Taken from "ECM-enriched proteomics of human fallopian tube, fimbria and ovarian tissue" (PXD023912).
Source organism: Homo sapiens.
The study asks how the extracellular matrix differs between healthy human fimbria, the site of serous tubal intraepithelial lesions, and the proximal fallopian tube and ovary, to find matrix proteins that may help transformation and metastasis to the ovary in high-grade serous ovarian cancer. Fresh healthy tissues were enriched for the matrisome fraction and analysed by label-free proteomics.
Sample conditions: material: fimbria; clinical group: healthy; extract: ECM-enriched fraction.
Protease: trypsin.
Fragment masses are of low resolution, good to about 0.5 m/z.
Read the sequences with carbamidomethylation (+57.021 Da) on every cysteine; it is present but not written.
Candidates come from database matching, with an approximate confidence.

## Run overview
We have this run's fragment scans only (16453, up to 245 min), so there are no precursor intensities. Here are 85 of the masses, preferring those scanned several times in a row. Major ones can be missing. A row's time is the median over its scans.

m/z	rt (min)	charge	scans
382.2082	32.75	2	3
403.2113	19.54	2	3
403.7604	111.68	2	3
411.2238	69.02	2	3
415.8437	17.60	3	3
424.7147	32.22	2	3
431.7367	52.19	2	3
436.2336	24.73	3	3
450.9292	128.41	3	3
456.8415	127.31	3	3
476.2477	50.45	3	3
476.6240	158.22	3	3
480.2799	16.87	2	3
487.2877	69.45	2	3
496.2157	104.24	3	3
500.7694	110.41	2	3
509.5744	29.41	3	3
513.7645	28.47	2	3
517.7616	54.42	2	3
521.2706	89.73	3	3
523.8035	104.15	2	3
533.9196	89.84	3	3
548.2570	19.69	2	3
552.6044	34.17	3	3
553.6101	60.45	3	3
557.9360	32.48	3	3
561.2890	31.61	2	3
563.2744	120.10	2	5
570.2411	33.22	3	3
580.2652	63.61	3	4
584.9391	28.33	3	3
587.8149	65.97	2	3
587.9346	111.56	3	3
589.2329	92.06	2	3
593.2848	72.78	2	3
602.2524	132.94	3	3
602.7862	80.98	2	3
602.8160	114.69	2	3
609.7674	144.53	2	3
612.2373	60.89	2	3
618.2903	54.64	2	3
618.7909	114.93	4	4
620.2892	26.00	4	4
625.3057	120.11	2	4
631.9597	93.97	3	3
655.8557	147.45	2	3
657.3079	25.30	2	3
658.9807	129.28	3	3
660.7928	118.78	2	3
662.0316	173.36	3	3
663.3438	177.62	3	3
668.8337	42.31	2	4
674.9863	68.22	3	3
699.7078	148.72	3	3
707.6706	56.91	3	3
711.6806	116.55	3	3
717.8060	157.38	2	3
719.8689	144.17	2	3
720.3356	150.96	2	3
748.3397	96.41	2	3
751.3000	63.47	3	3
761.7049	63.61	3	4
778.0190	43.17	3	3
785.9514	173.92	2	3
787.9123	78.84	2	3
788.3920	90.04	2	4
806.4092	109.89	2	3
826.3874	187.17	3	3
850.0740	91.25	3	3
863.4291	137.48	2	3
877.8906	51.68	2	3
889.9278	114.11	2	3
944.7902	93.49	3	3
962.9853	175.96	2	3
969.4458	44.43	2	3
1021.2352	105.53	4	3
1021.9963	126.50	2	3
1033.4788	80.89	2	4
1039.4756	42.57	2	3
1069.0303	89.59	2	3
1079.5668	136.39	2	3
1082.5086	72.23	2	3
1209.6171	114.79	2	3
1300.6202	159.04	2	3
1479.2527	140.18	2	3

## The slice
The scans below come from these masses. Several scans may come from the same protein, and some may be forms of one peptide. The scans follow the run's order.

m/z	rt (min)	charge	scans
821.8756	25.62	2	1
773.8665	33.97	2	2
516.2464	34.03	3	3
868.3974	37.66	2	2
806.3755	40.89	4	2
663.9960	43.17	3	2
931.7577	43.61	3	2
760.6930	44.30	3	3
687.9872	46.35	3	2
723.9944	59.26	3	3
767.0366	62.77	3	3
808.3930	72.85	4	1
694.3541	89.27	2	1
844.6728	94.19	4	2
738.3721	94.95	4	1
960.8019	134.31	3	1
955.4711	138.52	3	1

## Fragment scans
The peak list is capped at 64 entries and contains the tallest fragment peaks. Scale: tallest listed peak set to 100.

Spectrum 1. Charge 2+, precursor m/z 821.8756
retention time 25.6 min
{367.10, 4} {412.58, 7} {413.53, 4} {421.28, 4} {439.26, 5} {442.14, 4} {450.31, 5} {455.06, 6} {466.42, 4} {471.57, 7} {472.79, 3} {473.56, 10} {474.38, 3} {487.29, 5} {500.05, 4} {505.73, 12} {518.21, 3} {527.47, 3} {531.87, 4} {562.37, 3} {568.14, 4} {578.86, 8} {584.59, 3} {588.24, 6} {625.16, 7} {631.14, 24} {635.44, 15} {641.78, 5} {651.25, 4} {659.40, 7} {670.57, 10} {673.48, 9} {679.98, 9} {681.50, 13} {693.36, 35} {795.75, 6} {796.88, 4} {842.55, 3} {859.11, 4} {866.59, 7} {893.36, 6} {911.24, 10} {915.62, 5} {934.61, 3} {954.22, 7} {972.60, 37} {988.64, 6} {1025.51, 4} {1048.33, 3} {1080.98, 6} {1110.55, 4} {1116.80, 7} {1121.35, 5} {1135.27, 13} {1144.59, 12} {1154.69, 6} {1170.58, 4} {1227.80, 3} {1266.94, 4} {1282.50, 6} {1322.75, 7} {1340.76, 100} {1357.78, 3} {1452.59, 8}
Ions assigned: none made
First choice: no reliable match

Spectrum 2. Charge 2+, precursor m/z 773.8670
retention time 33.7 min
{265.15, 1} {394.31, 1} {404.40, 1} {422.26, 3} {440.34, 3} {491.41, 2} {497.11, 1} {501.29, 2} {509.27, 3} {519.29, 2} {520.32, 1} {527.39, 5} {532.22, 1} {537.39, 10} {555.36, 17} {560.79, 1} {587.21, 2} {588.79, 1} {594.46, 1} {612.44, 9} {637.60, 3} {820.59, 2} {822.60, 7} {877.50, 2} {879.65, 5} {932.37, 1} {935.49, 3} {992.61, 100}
Ions assigned: 612.44 is y6+, 879.65 is y9+, 992.61 is y10+, 637.60 is y13++, 935.49 is b10+, 527.39 is a6+, 537.39 is y5-H2O+ or b6-H2O+, 555.36 is b6+ or y5+
First choice: DGTSGHP[Oxidation]GPIGPP[Oxidation]GP[Oxidation]R (20%) / DGTSGHP[Oxidation]GPIGP[Oxidation]P[Oxidation]GPR (20%) / something else (60%)
Protein: Collagen alpha-1(III) chain (COL3A1, P02461), if the peptide is right

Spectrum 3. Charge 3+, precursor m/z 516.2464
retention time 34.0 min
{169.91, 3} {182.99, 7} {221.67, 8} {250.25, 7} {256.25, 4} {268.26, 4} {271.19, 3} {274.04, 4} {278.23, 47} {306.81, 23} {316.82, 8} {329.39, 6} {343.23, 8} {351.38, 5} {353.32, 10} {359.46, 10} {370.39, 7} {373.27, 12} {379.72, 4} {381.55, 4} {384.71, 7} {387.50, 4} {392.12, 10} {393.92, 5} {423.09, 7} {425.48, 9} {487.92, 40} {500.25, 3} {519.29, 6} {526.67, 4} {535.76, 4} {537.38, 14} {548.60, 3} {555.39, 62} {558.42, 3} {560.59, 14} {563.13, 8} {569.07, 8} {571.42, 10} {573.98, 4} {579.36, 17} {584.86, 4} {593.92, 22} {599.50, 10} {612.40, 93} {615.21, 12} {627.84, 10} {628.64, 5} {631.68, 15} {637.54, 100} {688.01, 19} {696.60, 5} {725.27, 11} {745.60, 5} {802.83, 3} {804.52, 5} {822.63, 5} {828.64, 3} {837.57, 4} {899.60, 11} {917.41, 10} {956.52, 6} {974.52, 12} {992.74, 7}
Ions assigned: 329.39 is y3+, 555.39 is y5+, 612.40 is y6+, 306.81 is y6++, 593.92 is y12++, 637.54 is y13++, 688.01 is y14++, 274.04 is b3+, 256.25 is b3-H2O+, 343.23 is b4-H2O+, 917.41 is b10-H2O+, 974.52 is b11-H2O+, 487.92 is b11-H2O++, 278.23 is b6++ or y5++, 425.48 is y13+++ or y4-NH3+, 537.38 is y5-H2O+ or b6-H2O+, 725.27 is b8+ or y7+
First choice: DGTSGHP[Oxidation]GPIGP[Oxidation]P[Oxidation]GPR (60%) / DGTSGHP[Oxidation]GPIGPP[Oxidation]GP[Oxidation]R (10%) / something else (30%)
Protein: Collagen alpha-1(III) chain (COL3A1, P02461), if the peptide is right

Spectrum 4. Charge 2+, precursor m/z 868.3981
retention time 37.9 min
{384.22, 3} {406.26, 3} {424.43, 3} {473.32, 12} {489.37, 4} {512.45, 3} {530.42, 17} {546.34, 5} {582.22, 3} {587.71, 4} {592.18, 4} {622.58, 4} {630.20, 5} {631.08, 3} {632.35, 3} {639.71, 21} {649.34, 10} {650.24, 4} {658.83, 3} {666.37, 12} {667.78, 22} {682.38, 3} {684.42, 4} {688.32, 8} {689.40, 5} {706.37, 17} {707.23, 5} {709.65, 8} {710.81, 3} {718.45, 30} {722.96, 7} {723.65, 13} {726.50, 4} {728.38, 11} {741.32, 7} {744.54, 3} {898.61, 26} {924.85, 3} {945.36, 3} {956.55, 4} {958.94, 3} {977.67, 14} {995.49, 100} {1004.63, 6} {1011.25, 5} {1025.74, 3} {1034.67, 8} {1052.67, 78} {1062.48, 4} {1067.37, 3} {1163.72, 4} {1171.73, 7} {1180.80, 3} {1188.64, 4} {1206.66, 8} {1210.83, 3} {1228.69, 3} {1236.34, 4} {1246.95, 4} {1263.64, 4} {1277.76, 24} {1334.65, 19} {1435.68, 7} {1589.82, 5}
Ions assigned: 473.32 is y5+, 530.42 is y6+, 728.38 is y8+, 898.61 is y10+, 995.49 is y11+, 1052.67 is y12+, 1180.80 is y13+, 1277.76 is y14+, 639.71 is y14++, 1334.65 is y15+, 667.78 is y15++, 1435.68 is y16+, 718.45 is y16++, 684.42 is b7+, 741.32 is b8+, 1206.66 is b13+, 1263.64 is b14+, 1589.82 is b18+, 512.45 is y6-H2O+, 977.67 is y11-H2O+, 1034.67 is y12-H2O+, 1163.72 is y13-NH3+, 384.22 is b4-H2O+, 666.37 is b7-H2O+, 1188.64 is b13-H2O+
First choice: NGETGPQGPP[Oxidation]GPTGPGGDK (70%) / something else (30%)
Protein: Collagen alpha-1(III) chain (COL3A1, P02461), if the peptide is right

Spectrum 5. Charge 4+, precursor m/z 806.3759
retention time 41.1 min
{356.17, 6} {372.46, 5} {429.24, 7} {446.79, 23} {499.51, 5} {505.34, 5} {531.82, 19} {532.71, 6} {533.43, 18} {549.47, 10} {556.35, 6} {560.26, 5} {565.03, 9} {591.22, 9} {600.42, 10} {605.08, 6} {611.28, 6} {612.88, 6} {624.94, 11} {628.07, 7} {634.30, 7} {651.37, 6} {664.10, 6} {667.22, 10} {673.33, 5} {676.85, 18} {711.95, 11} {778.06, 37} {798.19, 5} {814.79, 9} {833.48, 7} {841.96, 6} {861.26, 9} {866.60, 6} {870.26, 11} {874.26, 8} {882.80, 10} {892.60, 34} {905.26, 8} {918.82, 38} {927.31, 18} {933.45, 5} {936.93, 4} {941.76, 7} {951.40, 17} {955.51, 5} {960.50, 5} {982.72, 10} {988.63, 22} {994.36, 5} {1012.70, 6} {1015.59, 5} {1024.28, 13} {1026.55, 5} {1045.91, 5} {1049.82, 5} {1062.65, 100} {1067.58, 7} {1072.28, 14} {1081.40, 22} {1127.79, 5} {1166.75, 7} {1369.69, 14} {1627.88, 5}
Ions assigned: 372.46 is y4+, 429.24 is y5+, 892.60 is y10+, 446.79 is y10++, 1062.65 is y12+, 531.82 is y12++, 798.19 is y18++, 833.48 is y19++, 918.82 is y21++, 612.88 is y21+++, 870.26 is y29+++, 988.63 is y33+++, 814.79 is b18++, 1012.70 is b23++, 1081.40 is b24++, 778.06 is b26+++, 1369.69 is b15-H2O+, 1072.28 is b24-H2O++, 600.42 is y13++ or b20+++
First choice: DGSP[Oxidation]GGKGDRGENGSP[Oxidation]GAP[Oxidation]GAPGHP[Oxidation]GPP[Oxidation]GPVGPAGK (25%) / DGSP[Oxidation]GGKGDRGENGSP[Oxidation]GAPGAP[Oxidation]GHP[Oxidation]GP[Oxidation]PGPVGPAGK (10%) / something else (65%)
Protein: Collagen alpha-1(III) chain (COL3A1, P02461), if the peptide is right

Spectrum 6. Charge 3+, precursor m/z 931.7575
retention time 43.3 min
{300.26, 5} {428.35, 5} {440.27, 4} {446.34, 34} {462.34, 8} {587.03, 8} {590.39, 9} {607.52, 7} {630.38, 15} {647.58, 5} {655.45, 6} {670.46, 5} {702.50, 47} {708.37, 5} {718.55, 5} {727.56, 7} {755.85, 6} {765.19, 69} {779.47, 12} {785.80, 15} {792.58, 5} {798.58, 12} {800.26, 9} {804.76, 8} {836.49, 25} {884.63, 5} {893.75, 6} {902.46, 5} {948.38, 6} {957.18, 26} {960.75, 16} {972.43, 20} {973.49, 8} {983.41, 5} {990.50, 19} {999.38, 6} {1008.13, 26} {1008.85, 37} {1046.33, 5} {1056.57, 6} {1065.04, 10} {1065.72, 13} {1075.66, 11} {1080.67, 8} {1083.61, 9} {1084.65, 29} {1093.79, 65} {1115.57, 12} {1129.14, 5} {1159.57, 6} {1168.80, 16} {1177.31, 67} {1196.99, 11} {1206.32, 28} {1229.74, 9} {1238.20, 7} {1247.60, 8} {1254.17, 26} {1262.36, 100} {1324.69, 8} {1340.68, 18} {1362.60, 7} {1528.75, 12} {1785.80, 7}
Ions assigned: 446.34 is y4+, 702.50 is y7+, 1115.57 is y11+, 587.03 is y12++, 630.38 is y13++, 708.37 is y15++, 1528.75 is y16+, 765.19 is y16++, 1785.80 is y19+, 1008.13 is y22++, 1065.04 is y23++, 1093.79 is y24++, 1129.14 is y25++, 1177.31 is y26++, 785.80 is y26+++, 1206.32 is y27++, 804.76 is y27+++, 1262.36 is y28++, 440.27 is b5+, 779.47 is b9+, 718.55 is b17++, 960.75 is b22++, 428.35 is y4-H2O+, 1340.68 is y14-H2O+, 884.63 is y19-H2O++, 1084.65 is y24-H2O++, 1168.80 is y26-H2O++, 798.58 is y27-H2O+++, 990.50 is b12-H2O+, 1247.60 is b15-H2O+
First choice: DGPP[Oxidation]GPAGNTGAP[Oxidation]GSP[Oxidation]GVSGP[Oxidation]KGDAGQP[Oxidation]GEK (70%) / something else (30%)
Protein: Collagen alpha-1(III) chain (COL3A1, P02461), if the peptide is right

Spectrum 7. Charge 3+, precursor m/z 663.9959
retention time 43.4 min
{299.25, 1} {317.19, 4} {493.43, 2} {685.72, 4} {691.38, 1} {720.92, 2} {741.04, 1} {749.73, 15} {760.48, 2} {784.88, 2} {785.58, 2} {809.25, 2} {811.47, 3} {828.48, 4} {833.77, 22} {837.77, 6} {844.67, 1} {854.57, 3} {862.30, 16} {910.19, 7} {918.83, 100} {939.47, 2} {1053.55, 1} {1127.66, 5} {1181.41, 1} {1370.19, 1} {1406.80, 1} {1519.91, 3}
Ions assigned: 317.19 is y3+, 1127.66 is y12+, 685.72 is y15++, 720.92 is y16++, 749.73 is y17++, 833.77 is y19++, 862.30 is y20++, 918.83 is y21++, 493.43 is b6+, 837.77 is b20++, 828.48 is b20-H2O++
First choice: GPP[Oxidation]GPAGANGAP[Oxidation]GLRGGAGEP[Oxidation]GK (40%) / something else (60%)
Protein: Collagen alpha-1(III) chain (COL3A1, P02461), if the peptide is right

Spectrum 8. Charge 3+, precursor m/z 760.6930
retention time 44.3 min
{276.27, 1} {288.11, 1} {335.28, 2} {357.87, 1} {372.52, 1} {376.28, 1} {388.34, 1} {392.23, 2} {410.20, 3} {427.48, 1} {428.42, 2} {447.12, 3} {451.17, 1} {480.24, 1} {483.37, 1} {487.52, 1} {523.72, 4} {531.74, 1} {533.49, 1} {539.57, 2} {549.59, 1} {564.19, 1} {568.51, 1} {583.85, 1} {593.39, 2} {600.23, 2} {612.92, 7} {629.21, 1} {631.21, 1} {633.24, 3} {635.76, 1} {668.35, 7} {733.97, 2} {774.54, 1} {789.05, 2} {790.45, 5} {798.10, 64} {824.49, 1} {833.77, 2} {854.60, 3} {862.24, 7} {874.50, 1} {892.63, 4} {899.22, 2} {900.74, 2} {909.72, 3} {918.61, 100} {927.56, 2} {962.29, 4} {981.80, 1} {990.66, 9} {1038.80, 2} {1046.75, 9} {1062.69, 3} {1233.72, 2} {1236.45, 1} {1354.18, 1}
Ions assigned: 892.63 is y10+, 447.12 is y10++, 1062.69 is y12+, 798.10 is y18++, 833.77 is y19++, 862.24 is y20++, 918.61 is y21++, 612.92 is y21+++, 962.29 is y22++, 990.66 is y23++, 927.56 is b11+, 789.05 is y18-H2O++, 668.35 is b8-H2O+
First choice: GENGSP[Oxidation]GAP[Oxidation]GAPGHP[Oxidation]GPP[Oxidation]GPVGPAGK (35%) / GENGSP[Oxidation]GAPGAP[Oxidation]GHP[Oxidation]GPP[Oxidation]GPVGPAGK (15%) / GENGSP[Oxidation]GAP[Oxidation]GAP[Oxidation]GHPGPP[Oxidation]GPVGPAGK (5%) / something else (45%)
Protein: Collagen alpha-1(III) chain (COL3A1, P02461), if the peptide is right

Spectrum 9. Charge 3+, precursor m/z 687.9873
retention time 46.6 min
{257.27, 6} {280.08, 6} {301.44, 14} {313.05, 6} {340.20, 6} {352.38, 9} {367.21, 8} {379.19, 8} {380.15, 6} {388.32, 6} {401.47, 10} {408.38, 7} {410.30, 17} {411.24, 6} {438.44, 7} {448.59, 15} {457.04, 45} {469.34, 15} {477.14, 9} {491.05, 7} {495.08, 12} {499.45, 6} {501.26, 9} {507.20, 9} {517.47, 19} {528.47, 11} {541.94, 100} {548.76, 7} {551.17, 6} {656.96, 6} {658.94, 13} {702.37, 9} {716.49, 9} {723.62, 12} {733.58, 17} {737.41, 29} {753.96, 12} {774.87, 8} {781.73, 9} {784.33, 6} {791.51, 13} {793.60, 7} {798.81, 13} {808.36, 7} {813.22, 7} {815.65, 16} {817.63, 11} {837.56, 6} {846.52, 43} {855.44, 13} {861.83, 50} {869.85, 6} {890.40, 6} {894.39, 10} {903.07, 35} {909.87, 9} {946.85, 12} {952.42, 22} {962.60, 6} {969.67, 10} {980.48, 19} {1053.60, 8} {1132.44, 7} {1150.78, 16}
Ions assigned: 702.37 is y8+, 815.65 is y9+, 408.38 is y9++, 457.04 is y10++, 969.67 is y11+, 541.94 is y12++, 813.22 is y18++, 861.83 is y19++, 946.85 is y21++, 438.44 is b5+, 980.48 is b11+, 491.05 is b11++, 1150.78 is b13+, 791.51 is b9-H2O+, 962.60 is b11-H2O+
First choice: GLP[Oxidation]GPP[Oxidation]GSNGNP[Oxidation]GPP[Oxidation]GPSGSP[Oxidation]GK (35%) / GLP[Oxidation]GPP[Oxidation]GSNGNP[Oxidation]GPP[Oxidation]GP[Oxidation]SGSPGK (30%) / something else (35%)
Protein: Collagen alpha-1(III) chain (COL3A1, P02461), if the peptide is right

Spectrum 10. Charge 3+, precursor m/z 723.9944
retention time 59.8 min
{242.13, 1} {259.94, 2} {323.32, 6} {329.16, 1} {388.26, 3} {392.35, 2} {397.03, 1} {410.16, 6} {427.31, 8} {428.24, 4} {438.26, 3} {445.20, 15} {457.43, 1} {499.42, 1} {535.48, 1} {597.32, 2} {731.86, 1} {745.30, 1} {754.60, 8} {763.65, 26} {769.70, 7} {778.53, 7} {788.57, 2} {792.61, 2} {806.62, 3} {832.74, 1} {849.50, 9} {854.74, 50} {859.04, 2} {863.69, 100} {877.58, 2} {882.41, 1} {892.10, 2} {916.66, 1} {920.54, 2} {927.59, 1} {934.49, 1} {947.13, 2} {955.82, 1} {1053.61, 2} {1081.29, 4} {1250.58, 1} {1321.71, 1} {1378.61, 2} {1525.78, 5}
Ions assigned: 388.26 is y4+, 323.32 is y7++, 849.50 is y9+, 920.54 is y10+, 778.53 is y17++, 863.69 is y19++, 445.20 is b5+, 882.41 is b10+, 1250.58 is b14+, 1378.61 is b16+, 1525.78 is b17+, 763.65 is b17++, 854.74 is y19-H2O++, 427.31 is b5-H2O+, 597.32 is b7-H2O+, 754.60 is b17-H2O++
First choice: GSDGQP[Oxidation]GPP[Oxidation]GPP[Oxidation]GTAGFP[Oxidation]GSP[Oxidation]GAK (35%) / something else (65%)
Protein: Collagen alpha-1(III) chain (COL3A1, P02461), if the peptide is right

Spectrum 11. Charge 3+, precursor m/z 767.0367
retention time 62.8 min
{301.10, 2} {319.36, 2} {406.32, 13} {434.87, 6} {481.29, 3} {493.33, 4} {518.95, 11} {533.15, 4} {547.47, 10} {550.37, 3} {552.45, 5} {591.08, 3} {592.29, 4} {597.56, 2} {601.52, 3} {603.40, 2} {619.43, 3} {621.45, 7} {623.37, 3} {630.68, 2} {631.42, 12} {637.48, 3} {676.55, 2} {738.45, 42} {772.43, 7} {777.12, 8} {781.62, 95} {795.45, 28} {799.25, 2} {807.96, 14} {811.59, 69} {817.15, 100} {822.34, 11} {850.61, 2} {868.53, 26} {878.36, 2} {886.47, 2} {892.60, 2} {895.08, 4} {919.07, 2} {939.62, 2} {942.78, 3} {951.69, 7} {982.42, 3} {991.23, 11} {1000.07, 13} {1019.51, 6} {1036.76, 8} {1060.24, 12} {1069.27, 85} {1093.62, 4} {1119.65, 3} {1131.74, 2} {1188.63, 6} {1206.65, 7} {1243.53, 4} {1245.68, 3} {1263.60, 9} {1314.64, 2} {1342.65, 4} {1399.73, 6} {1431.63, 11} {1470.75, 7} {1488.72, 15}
Ions assigned: 601.52 is y6+, 811.59 is y8+, 406.32 is y8++, 868.53 is y9+, 434.87 is y9++, 939.62 is y10+, 1036.76 is y11+, 518.95 is y11++, 1093.62 is y12+, 547.47 is y12++, 591.08 is y13++, 619.43 is y14++, 781.62 is y18++, 817.15 is y19++, 895.08 is y21++, 951.69 is y22++, 1000.07 is y23++, 301.10 is b4+, 738.45 is b9+, 795.45 is b10+, 892.60 is b11+, 1119.65 is b14+, 1206.65 is b15+, 1263.60 is b16+, 1431.63 is b18+, 1488.72 is b19+, 772.43 is y18-H2O++, 807.96 is y19-H2O++, 991.23 is y23-H2O++, 493.33 is b6-H2O+, 550.37 is b7-H2O+, 1188.63 is b15-H2O+, 1245.68 is b16-H2O+, 623.37 is b16-H2O++, 1342.65 is b17-H2O+, 1470.75 is b19-H2O+
First choice: GEGGPP[Oxidation]GVAGPP[Oxidation]GGSGPAGPP[Oxidation]GP[Oxidation]QGVK (50%) / GEGGPP[Oxidation]GVAGPP[Oxidation]GGSGPAGP[Oxidation]P[Oxidation]GPQGVK (15%) / something else (35%)
Protein: Collagen alpha-1(III) chain (COL3A1, P02461), if the peptide is right

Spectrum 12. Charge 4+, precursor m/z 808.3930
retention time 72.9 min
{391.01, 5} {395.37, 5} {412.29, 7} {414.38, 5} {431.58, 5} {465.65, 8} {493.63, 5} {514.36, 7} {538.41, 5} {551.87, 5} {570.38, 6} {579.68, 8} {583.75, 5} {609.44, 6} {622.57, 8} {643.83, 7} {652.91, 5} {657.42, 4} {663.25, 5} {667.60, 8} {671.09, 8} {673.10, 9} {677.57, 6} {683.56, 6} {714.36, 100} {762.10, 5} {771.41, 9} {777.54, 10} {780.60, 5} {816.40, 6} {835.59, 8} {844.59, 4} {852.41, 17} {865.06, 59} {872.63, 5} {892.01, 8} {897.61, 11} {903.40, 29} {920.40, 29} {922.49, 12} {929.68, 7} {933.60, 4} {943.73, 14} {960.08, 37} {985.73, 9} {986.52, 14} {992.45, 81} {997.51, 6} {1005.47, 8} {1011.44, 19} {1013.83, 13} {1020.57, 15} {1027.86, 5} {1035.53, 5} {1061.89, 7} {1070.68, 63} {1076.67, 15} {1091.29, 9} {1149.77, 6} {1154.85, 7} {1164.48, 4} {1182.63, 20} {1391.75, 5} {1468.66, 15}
Ions assigned: 714.36 is y7+, 865.06 is y18++, 985.73 is y20++, 1013.83 is y21++, 1070.68 is y22++, 1149.77 is y24++, 903.40 is y29+++, 960.08 is y31+++, 992.45 is y32+++, 933.60 is b12+, 1091.29 is b14+, 780.60 is b19++, 920.40 is y19-NH3++ or y19-H2O++, 986.52 is b23-H2O++ or y32-H2O+++, 1011.44 is y33+++ or y11-NH3+
First choice: GAAGPP[Oxidation]GPP[Oxidation]GAAGTP[Oxidation]GLQGMP[Oxidation]GERGGLGSP[Oxidation]GPKGDK (25%) / something else (75%)
Protein: Collagen alpha-1(III) chain (COL3A1, P02461), if the peptide is right

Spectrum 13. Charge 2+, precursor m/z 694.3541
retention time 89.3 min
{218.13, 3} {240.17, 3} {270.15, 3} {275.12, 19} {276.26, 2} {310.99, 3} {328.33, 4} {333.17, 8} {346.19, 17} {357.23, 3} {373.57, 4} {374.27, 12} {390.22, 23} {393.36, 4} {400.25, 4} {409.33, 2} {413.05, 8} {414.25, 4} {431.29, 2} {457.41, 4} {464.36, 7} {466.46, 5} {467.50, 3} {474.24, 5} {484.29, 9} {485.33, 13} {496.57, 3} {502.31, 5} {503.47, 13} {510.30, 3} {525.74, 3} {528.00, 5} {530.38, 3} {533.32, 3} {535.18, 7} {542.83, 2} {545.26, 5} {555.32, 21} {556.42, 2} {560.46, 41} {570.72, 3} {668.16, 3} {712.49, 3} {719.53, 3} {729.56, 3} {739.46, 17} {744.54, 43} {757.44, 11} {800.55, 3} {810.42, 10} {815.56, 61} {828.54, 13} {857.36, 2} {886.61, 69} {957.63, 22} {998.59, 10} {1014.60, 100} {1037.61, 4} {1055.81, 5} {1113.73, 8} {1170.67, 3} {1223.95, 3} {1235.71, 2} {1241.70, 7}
Ions assigned: 276.26 is y2+, 333.17 is y3+, 390.22 is y4+, 503.47 is y5+, 560.46 is y6+, 744.54 is y8+, 815.56 is y9+, 886.61 is y10+, 957.63 is y11+, 1014.60 is y12+, 1113.73 is y13+, 1170.67 is y14+, 218.13 is b2+, 275.12 is b3+, 374.27 is b4+, 431.29 is b5+, 502.31 is b6+, 757.44 is b9+, 828.54 is b10+, 998.59 is b12+, 1241.70 is b15+, 485.33 is y5-H2O+, 357.23 is b4-NH3+, 484.29 is b6-H2O+, 555.32 is b7-H2O+, 739.46 is b9-H2O+, 810.42 is b10-H2O+, 1037.61 is b13-H2O+, 346.19 is a4+, 474.24 is a6+, 545.26 is a7+, 729.56 is a9+, 800.55 is a10+, 556.42 is b7-H2O+ isotope
First choice: CGGVGAAAIAGIGGEK (99%)
Protein: Collagen alpha-1(III) chain (COL3A1, P02461)

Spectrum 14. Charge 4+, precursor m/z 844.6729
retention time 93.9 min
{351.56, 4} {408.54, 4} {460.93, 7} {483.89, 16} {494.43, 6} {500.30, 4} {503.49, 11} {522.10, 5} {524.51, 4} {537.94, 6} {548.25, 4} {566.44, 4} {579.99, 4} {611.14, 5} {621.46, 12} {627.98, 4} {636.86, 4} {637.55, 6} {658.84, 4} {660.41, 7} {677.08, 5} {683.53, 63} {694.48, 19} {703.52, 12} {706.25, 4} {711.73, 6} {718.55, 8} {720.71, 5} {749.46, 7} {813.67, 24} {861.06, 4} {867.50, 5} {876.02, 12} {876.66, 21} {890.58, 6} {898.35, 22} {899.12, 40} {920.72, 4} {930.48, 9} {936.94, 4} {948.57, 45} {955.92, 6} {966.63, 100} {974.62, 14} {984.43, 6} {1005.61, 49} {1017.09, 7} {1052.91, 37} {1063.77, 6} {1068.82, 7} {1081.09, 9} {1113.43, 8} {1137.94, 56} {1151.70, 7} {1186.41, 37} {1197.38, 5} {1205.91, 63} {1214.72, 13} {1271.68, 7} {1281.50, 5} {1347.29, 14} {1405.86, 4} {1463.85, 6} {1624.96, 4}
Ions assigned: 683.53 is y7+, 966.63 is y10+, 483.89 is y10++, 1151.70 is y13+, 876.02 is y19++, 1052.91 is y23++, 1081.09 is y24++, 1137.94 is y25++, 1186.41 is y26++, 1214.72 is y27++, 984.43 is y33+++, 1068.82 is y35+++, 948.57 is b10+, 1005.61 is b11+, 503.49 is b11++, 636.86 is b14++, 749.46 is b17++, 813.67 is b18++, 898.35 is b20++, 1113.43 is b24++, 1205.91 is b27++, 1347.29 is b30++, 621.46 is y20-H2O+++ or y20-NH3+++, 930.48 is b10-H2O+ or b31-H2O+++
First choice: DGPRGPTGPIGPP[Oxidation]GPAGQP[Oxidation]GDKGEGGAP[Oxidation]GLP[Oxidation]GIAGPR (70%) / something else (30%)
Protein: Collagen alpha-1(III) chain (COL3A1, P02461), if the peptide is right

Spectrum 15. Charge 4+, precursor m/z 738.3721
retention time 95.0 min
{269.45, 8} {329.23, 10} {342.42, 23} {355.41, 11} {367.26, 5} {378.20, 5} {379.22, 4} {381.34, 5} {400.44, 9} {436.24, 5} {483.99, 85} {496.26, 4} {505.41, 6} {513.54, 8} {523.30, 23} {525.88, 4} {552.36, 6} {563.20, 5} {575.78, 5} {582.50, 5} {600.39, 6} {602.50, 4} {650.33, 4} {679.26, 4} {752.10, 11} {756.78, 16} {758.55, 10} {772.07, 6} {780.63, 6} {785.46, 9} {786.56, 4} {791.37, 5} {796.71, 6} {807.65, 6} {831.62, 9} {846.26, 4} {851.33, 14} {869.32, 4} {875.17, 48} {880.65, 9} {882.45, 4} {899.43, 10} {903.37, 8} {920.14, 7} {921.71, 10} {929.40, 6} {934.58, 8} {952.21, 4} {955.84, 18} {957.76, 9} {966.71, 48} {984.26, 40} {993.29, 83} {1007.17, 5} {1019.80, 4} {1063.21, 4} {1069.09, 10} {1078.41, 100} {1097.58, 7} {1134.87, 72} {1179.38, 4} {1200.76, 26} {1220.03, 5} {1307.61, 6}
Ions assigned: 329.23 is y3+, 400.44 is y4+, 513.54 is y5+, 342.42 is y7++, 796.71 is y8+, 966.71 is y10+, 483.99 is y10++, 899.43 is y30+++, 523.30 is b6+, 1200.76 is b14+, 807.65 is b18++, 957.76 is b22++, 993.29 is b23++, 1078.41 is b25++, 1134.87 is b26++, 785.46 is y26-H2O+++, 505.41 is b6-H2O+, 984.26 is b23-H2O++, 1069.09 is b25-H2O++
First choice: GPTGPIGPP[Oxidation]GPAGQP[Oxidation]GDKGEGGAP[Oxidation]GLP[Oxidation]GIAGPR (30%) / GPTGPIGPPGP[Oxidation]AGQP[Oxidation]GDKGEGGAP[Oxidation]GLP[Oxidation]GIAGPR (5%) / something else (65%)
Protein: Collagen alpha-1(III) chain (COL3A1, P02461), if the peptide is right

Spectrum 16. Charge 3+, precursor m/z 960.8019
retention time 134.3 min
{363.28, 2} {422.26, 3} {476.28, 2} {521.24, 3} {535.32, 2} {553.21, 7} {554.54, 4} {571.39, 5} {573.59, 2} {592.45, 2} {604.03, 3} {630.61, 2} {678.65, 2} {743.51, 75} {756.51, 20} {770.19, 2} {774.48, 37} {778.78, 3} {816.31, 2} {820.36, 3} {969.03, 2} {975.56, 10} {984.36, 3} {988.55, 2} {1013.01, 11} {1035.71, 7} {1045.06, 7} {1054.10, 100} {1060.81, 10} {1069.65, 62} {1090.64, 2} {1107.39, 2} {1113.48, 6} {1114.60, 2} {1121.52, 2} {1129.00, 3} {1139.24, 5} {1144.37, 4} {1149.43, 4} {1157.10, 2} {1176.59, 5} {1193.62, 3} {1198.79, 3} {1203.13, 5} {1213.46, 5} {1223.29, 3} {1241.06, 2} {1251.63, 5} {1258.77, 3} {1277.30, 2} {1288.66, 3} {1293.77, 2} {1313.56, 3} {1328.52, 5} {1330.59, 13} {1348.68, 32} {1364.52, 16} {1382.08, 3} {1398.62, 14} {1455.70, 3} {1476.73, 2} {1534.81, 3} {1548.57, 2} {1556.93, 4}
Ions assigned: 743.51 is y7+, 1556.93 is y16+, 778.78 is y16++, 1054.10 is y22++, 1139.24 is y24++, 363.28 is b4+, 774.48 is b8+, 1013.01 is b22++, 1069.65 is b23++, 1045.06 is y22-H2O++, 1330.59 is y28-NH3++, 756.51 is b8-H2O+, 1193.62 is b13-H2O+, 975.56 is b21-H2O++, 1060.81 is b23-H2O++
First choice: GFTGLQGLP[Oxidation]GPP[Oxidation]GP[Oxidation]NGEQGSAGIP[Oxidation]GPFGPR (30%) / something else (70%)
Protein: Collagen alpha-2(V) chain (COL5A2, P05997), if the peptide is right

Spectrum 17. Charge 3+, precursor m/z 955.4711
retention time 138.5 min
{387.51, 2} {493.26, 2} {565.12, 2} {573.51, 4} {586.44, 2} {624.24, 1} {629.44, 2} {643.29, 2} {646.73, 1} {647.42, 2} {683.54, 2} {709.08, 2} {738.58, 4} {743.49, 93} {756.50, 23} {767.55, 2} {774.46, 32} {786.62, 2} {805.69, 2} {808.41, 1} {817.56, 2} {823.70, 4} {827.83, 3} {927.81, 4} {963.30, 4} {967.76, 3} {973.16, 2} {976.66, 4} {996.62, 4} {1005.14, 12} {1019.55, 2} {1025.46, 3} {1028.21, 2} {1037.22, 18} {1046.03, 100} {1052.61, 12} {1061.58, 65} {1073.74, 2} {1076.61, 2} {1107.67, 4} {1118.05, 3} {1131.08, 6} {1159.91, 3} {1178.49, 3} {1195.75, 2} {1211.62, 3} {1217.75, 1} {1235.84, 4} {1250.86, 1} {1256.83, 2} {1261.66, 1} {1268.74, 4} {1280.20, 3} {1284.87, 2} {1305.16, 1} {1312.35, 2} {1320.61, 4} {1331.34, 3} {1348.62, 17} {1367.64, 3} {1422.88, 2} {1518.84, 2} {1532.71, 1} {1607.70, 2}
Ions assigned: 573.51 is y5+, 743.49 is y7+, 1256.83 is y13+, 827.83 is y17++, 1046.03 is y22++, 1131.08 is y24++, 1280.20 is y27++, 774.46 is b8+, 1211.62 is b13+, 1422.88 is b15+, 976.66 is b21++, 1005.14 is b22++, 1061.58 is b23++, 1118.05 is b24++, 1268.74 is b27++, 1367.64 is y14-H2O+, 1037.22 is y22-H2O++, 756.50 is b8-H2O+, 1052.61 is b23-H2O++
First choice: GFTGLQGLP[Oxidation]GPP[Oxidation]GPNGEQGSAGIP[Oxidation]GPFGPR (30%) / something else (70%)
Protein: Collagen alpha-2(V) chain (COL5A2, P05997), if the peptide is right

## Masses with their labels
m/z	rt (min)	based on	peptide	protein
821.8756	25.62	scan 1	unknown	-
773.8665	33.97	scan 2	DGTSGHP[Oxidation]GPIGPP[Oxidation]GP[Oxidation]R (only a guess)	COL3A1, if the peptide is right
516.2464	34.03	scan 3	DGTSGHP[Oxidation]GPIGP[Oxidation]P[Oxidation]GPR (uncertain)	COL3A1, if the peptide is right
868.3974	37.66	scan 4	NGETGPQGPP[Oxidation]GPTGPGGDK (uncertain)	COL3A1, if the peptide is right
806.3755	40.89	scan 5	DGSP[Oxidation]GGKGDRGENGSP[Oxidation]GAP[Oxidation]GAPGHP[Oxidation]GPP[Oxidation]GPVGPAGK (only a guess)	COL3A1, if the peptide is right
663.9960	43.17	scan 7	GPP[Oxidation]GPAGANGAP[Oxidation]GLRGGAGEP[Oxidation]GK (only a guess)	COL3A1, if the peptide is right
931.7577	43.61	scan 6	DGPP[Oxidation]GPAGNTGAP[Oxidation]GSP[Oxidation]GVSGP[Oxidation]KGDAGQP[Oxidation]GEK (uncertain)	COL3A1, if the peptide is right
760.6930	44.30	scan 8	GENGSP[Oxidation]GAP[Oxidation]GAPGHP[Oxidation]GPP[Oxidation]GPVGPAGK (only a guess)	COL3A1, if the peptide is right
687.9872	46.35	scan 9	GLP[Oxidation]GPP[Oxidation]GSNGNP[Oxidation]GPP[Oxidation]GPSGSP[Oxidation]GK (only a guess)	COL3A1, if the peptide is right
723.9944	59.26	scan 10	GSDGQP[Oxidation]GPP[Oxidation]GPP[Oxidation]GTAGFP[Oxidation]GSP[Oxidation]GAK (only a guess)	COL3A1, if the peptide is right
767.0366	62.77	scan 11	GEGGPP[Oxidation]GVAGPP[Oxidation]GGSGPAGPP[Oxidation]GP[Oxidation]QGVK (only a guess)	COL3A1, if the peptide is right
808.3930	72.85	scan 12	GAAGPP[Oxidation]GPP[Oxidation]GAAGTP[Oxidation]GLQGMP[Oxidation]GERGGLGSP[Oxidation]GPKGDK (only a guess)	COL3A1, if the peptide is right
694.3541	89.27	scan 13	CGGVGAAAIAGIGGEK	COL3A1
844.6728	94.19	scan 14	DGPRGPTGPIGPP[Oxidation]GPAGQP[Oxidation]GDKGEGGAP[Oxidation]GLP[Oxidation]GIAGPR (uncertain)	COL3A1, if the peptide is right
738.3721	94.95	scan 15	GPTGPIGPP[Oxidation]GPAGQP[Oxidation]GDKGEGGAP[Oxidation]GLP[Oxidation]GIAGPR (only a guess)	COL3A1, if the peptide is right
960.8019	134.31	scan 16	GFTGLQGLP[Oxidation]GPP[Oxidation]GP[Oxidation]NGEQGSAGIP[Oxidation]GPFGPR (only a guess)	COL5A2, if the peptide is right
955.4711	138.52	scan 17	GFTGLQGLP[Oxidation]GPP[Oxidation]GPNGEQGSAGIP[Oxidation]GPFGPR (only a guess)	COL5A2, if the peptide is right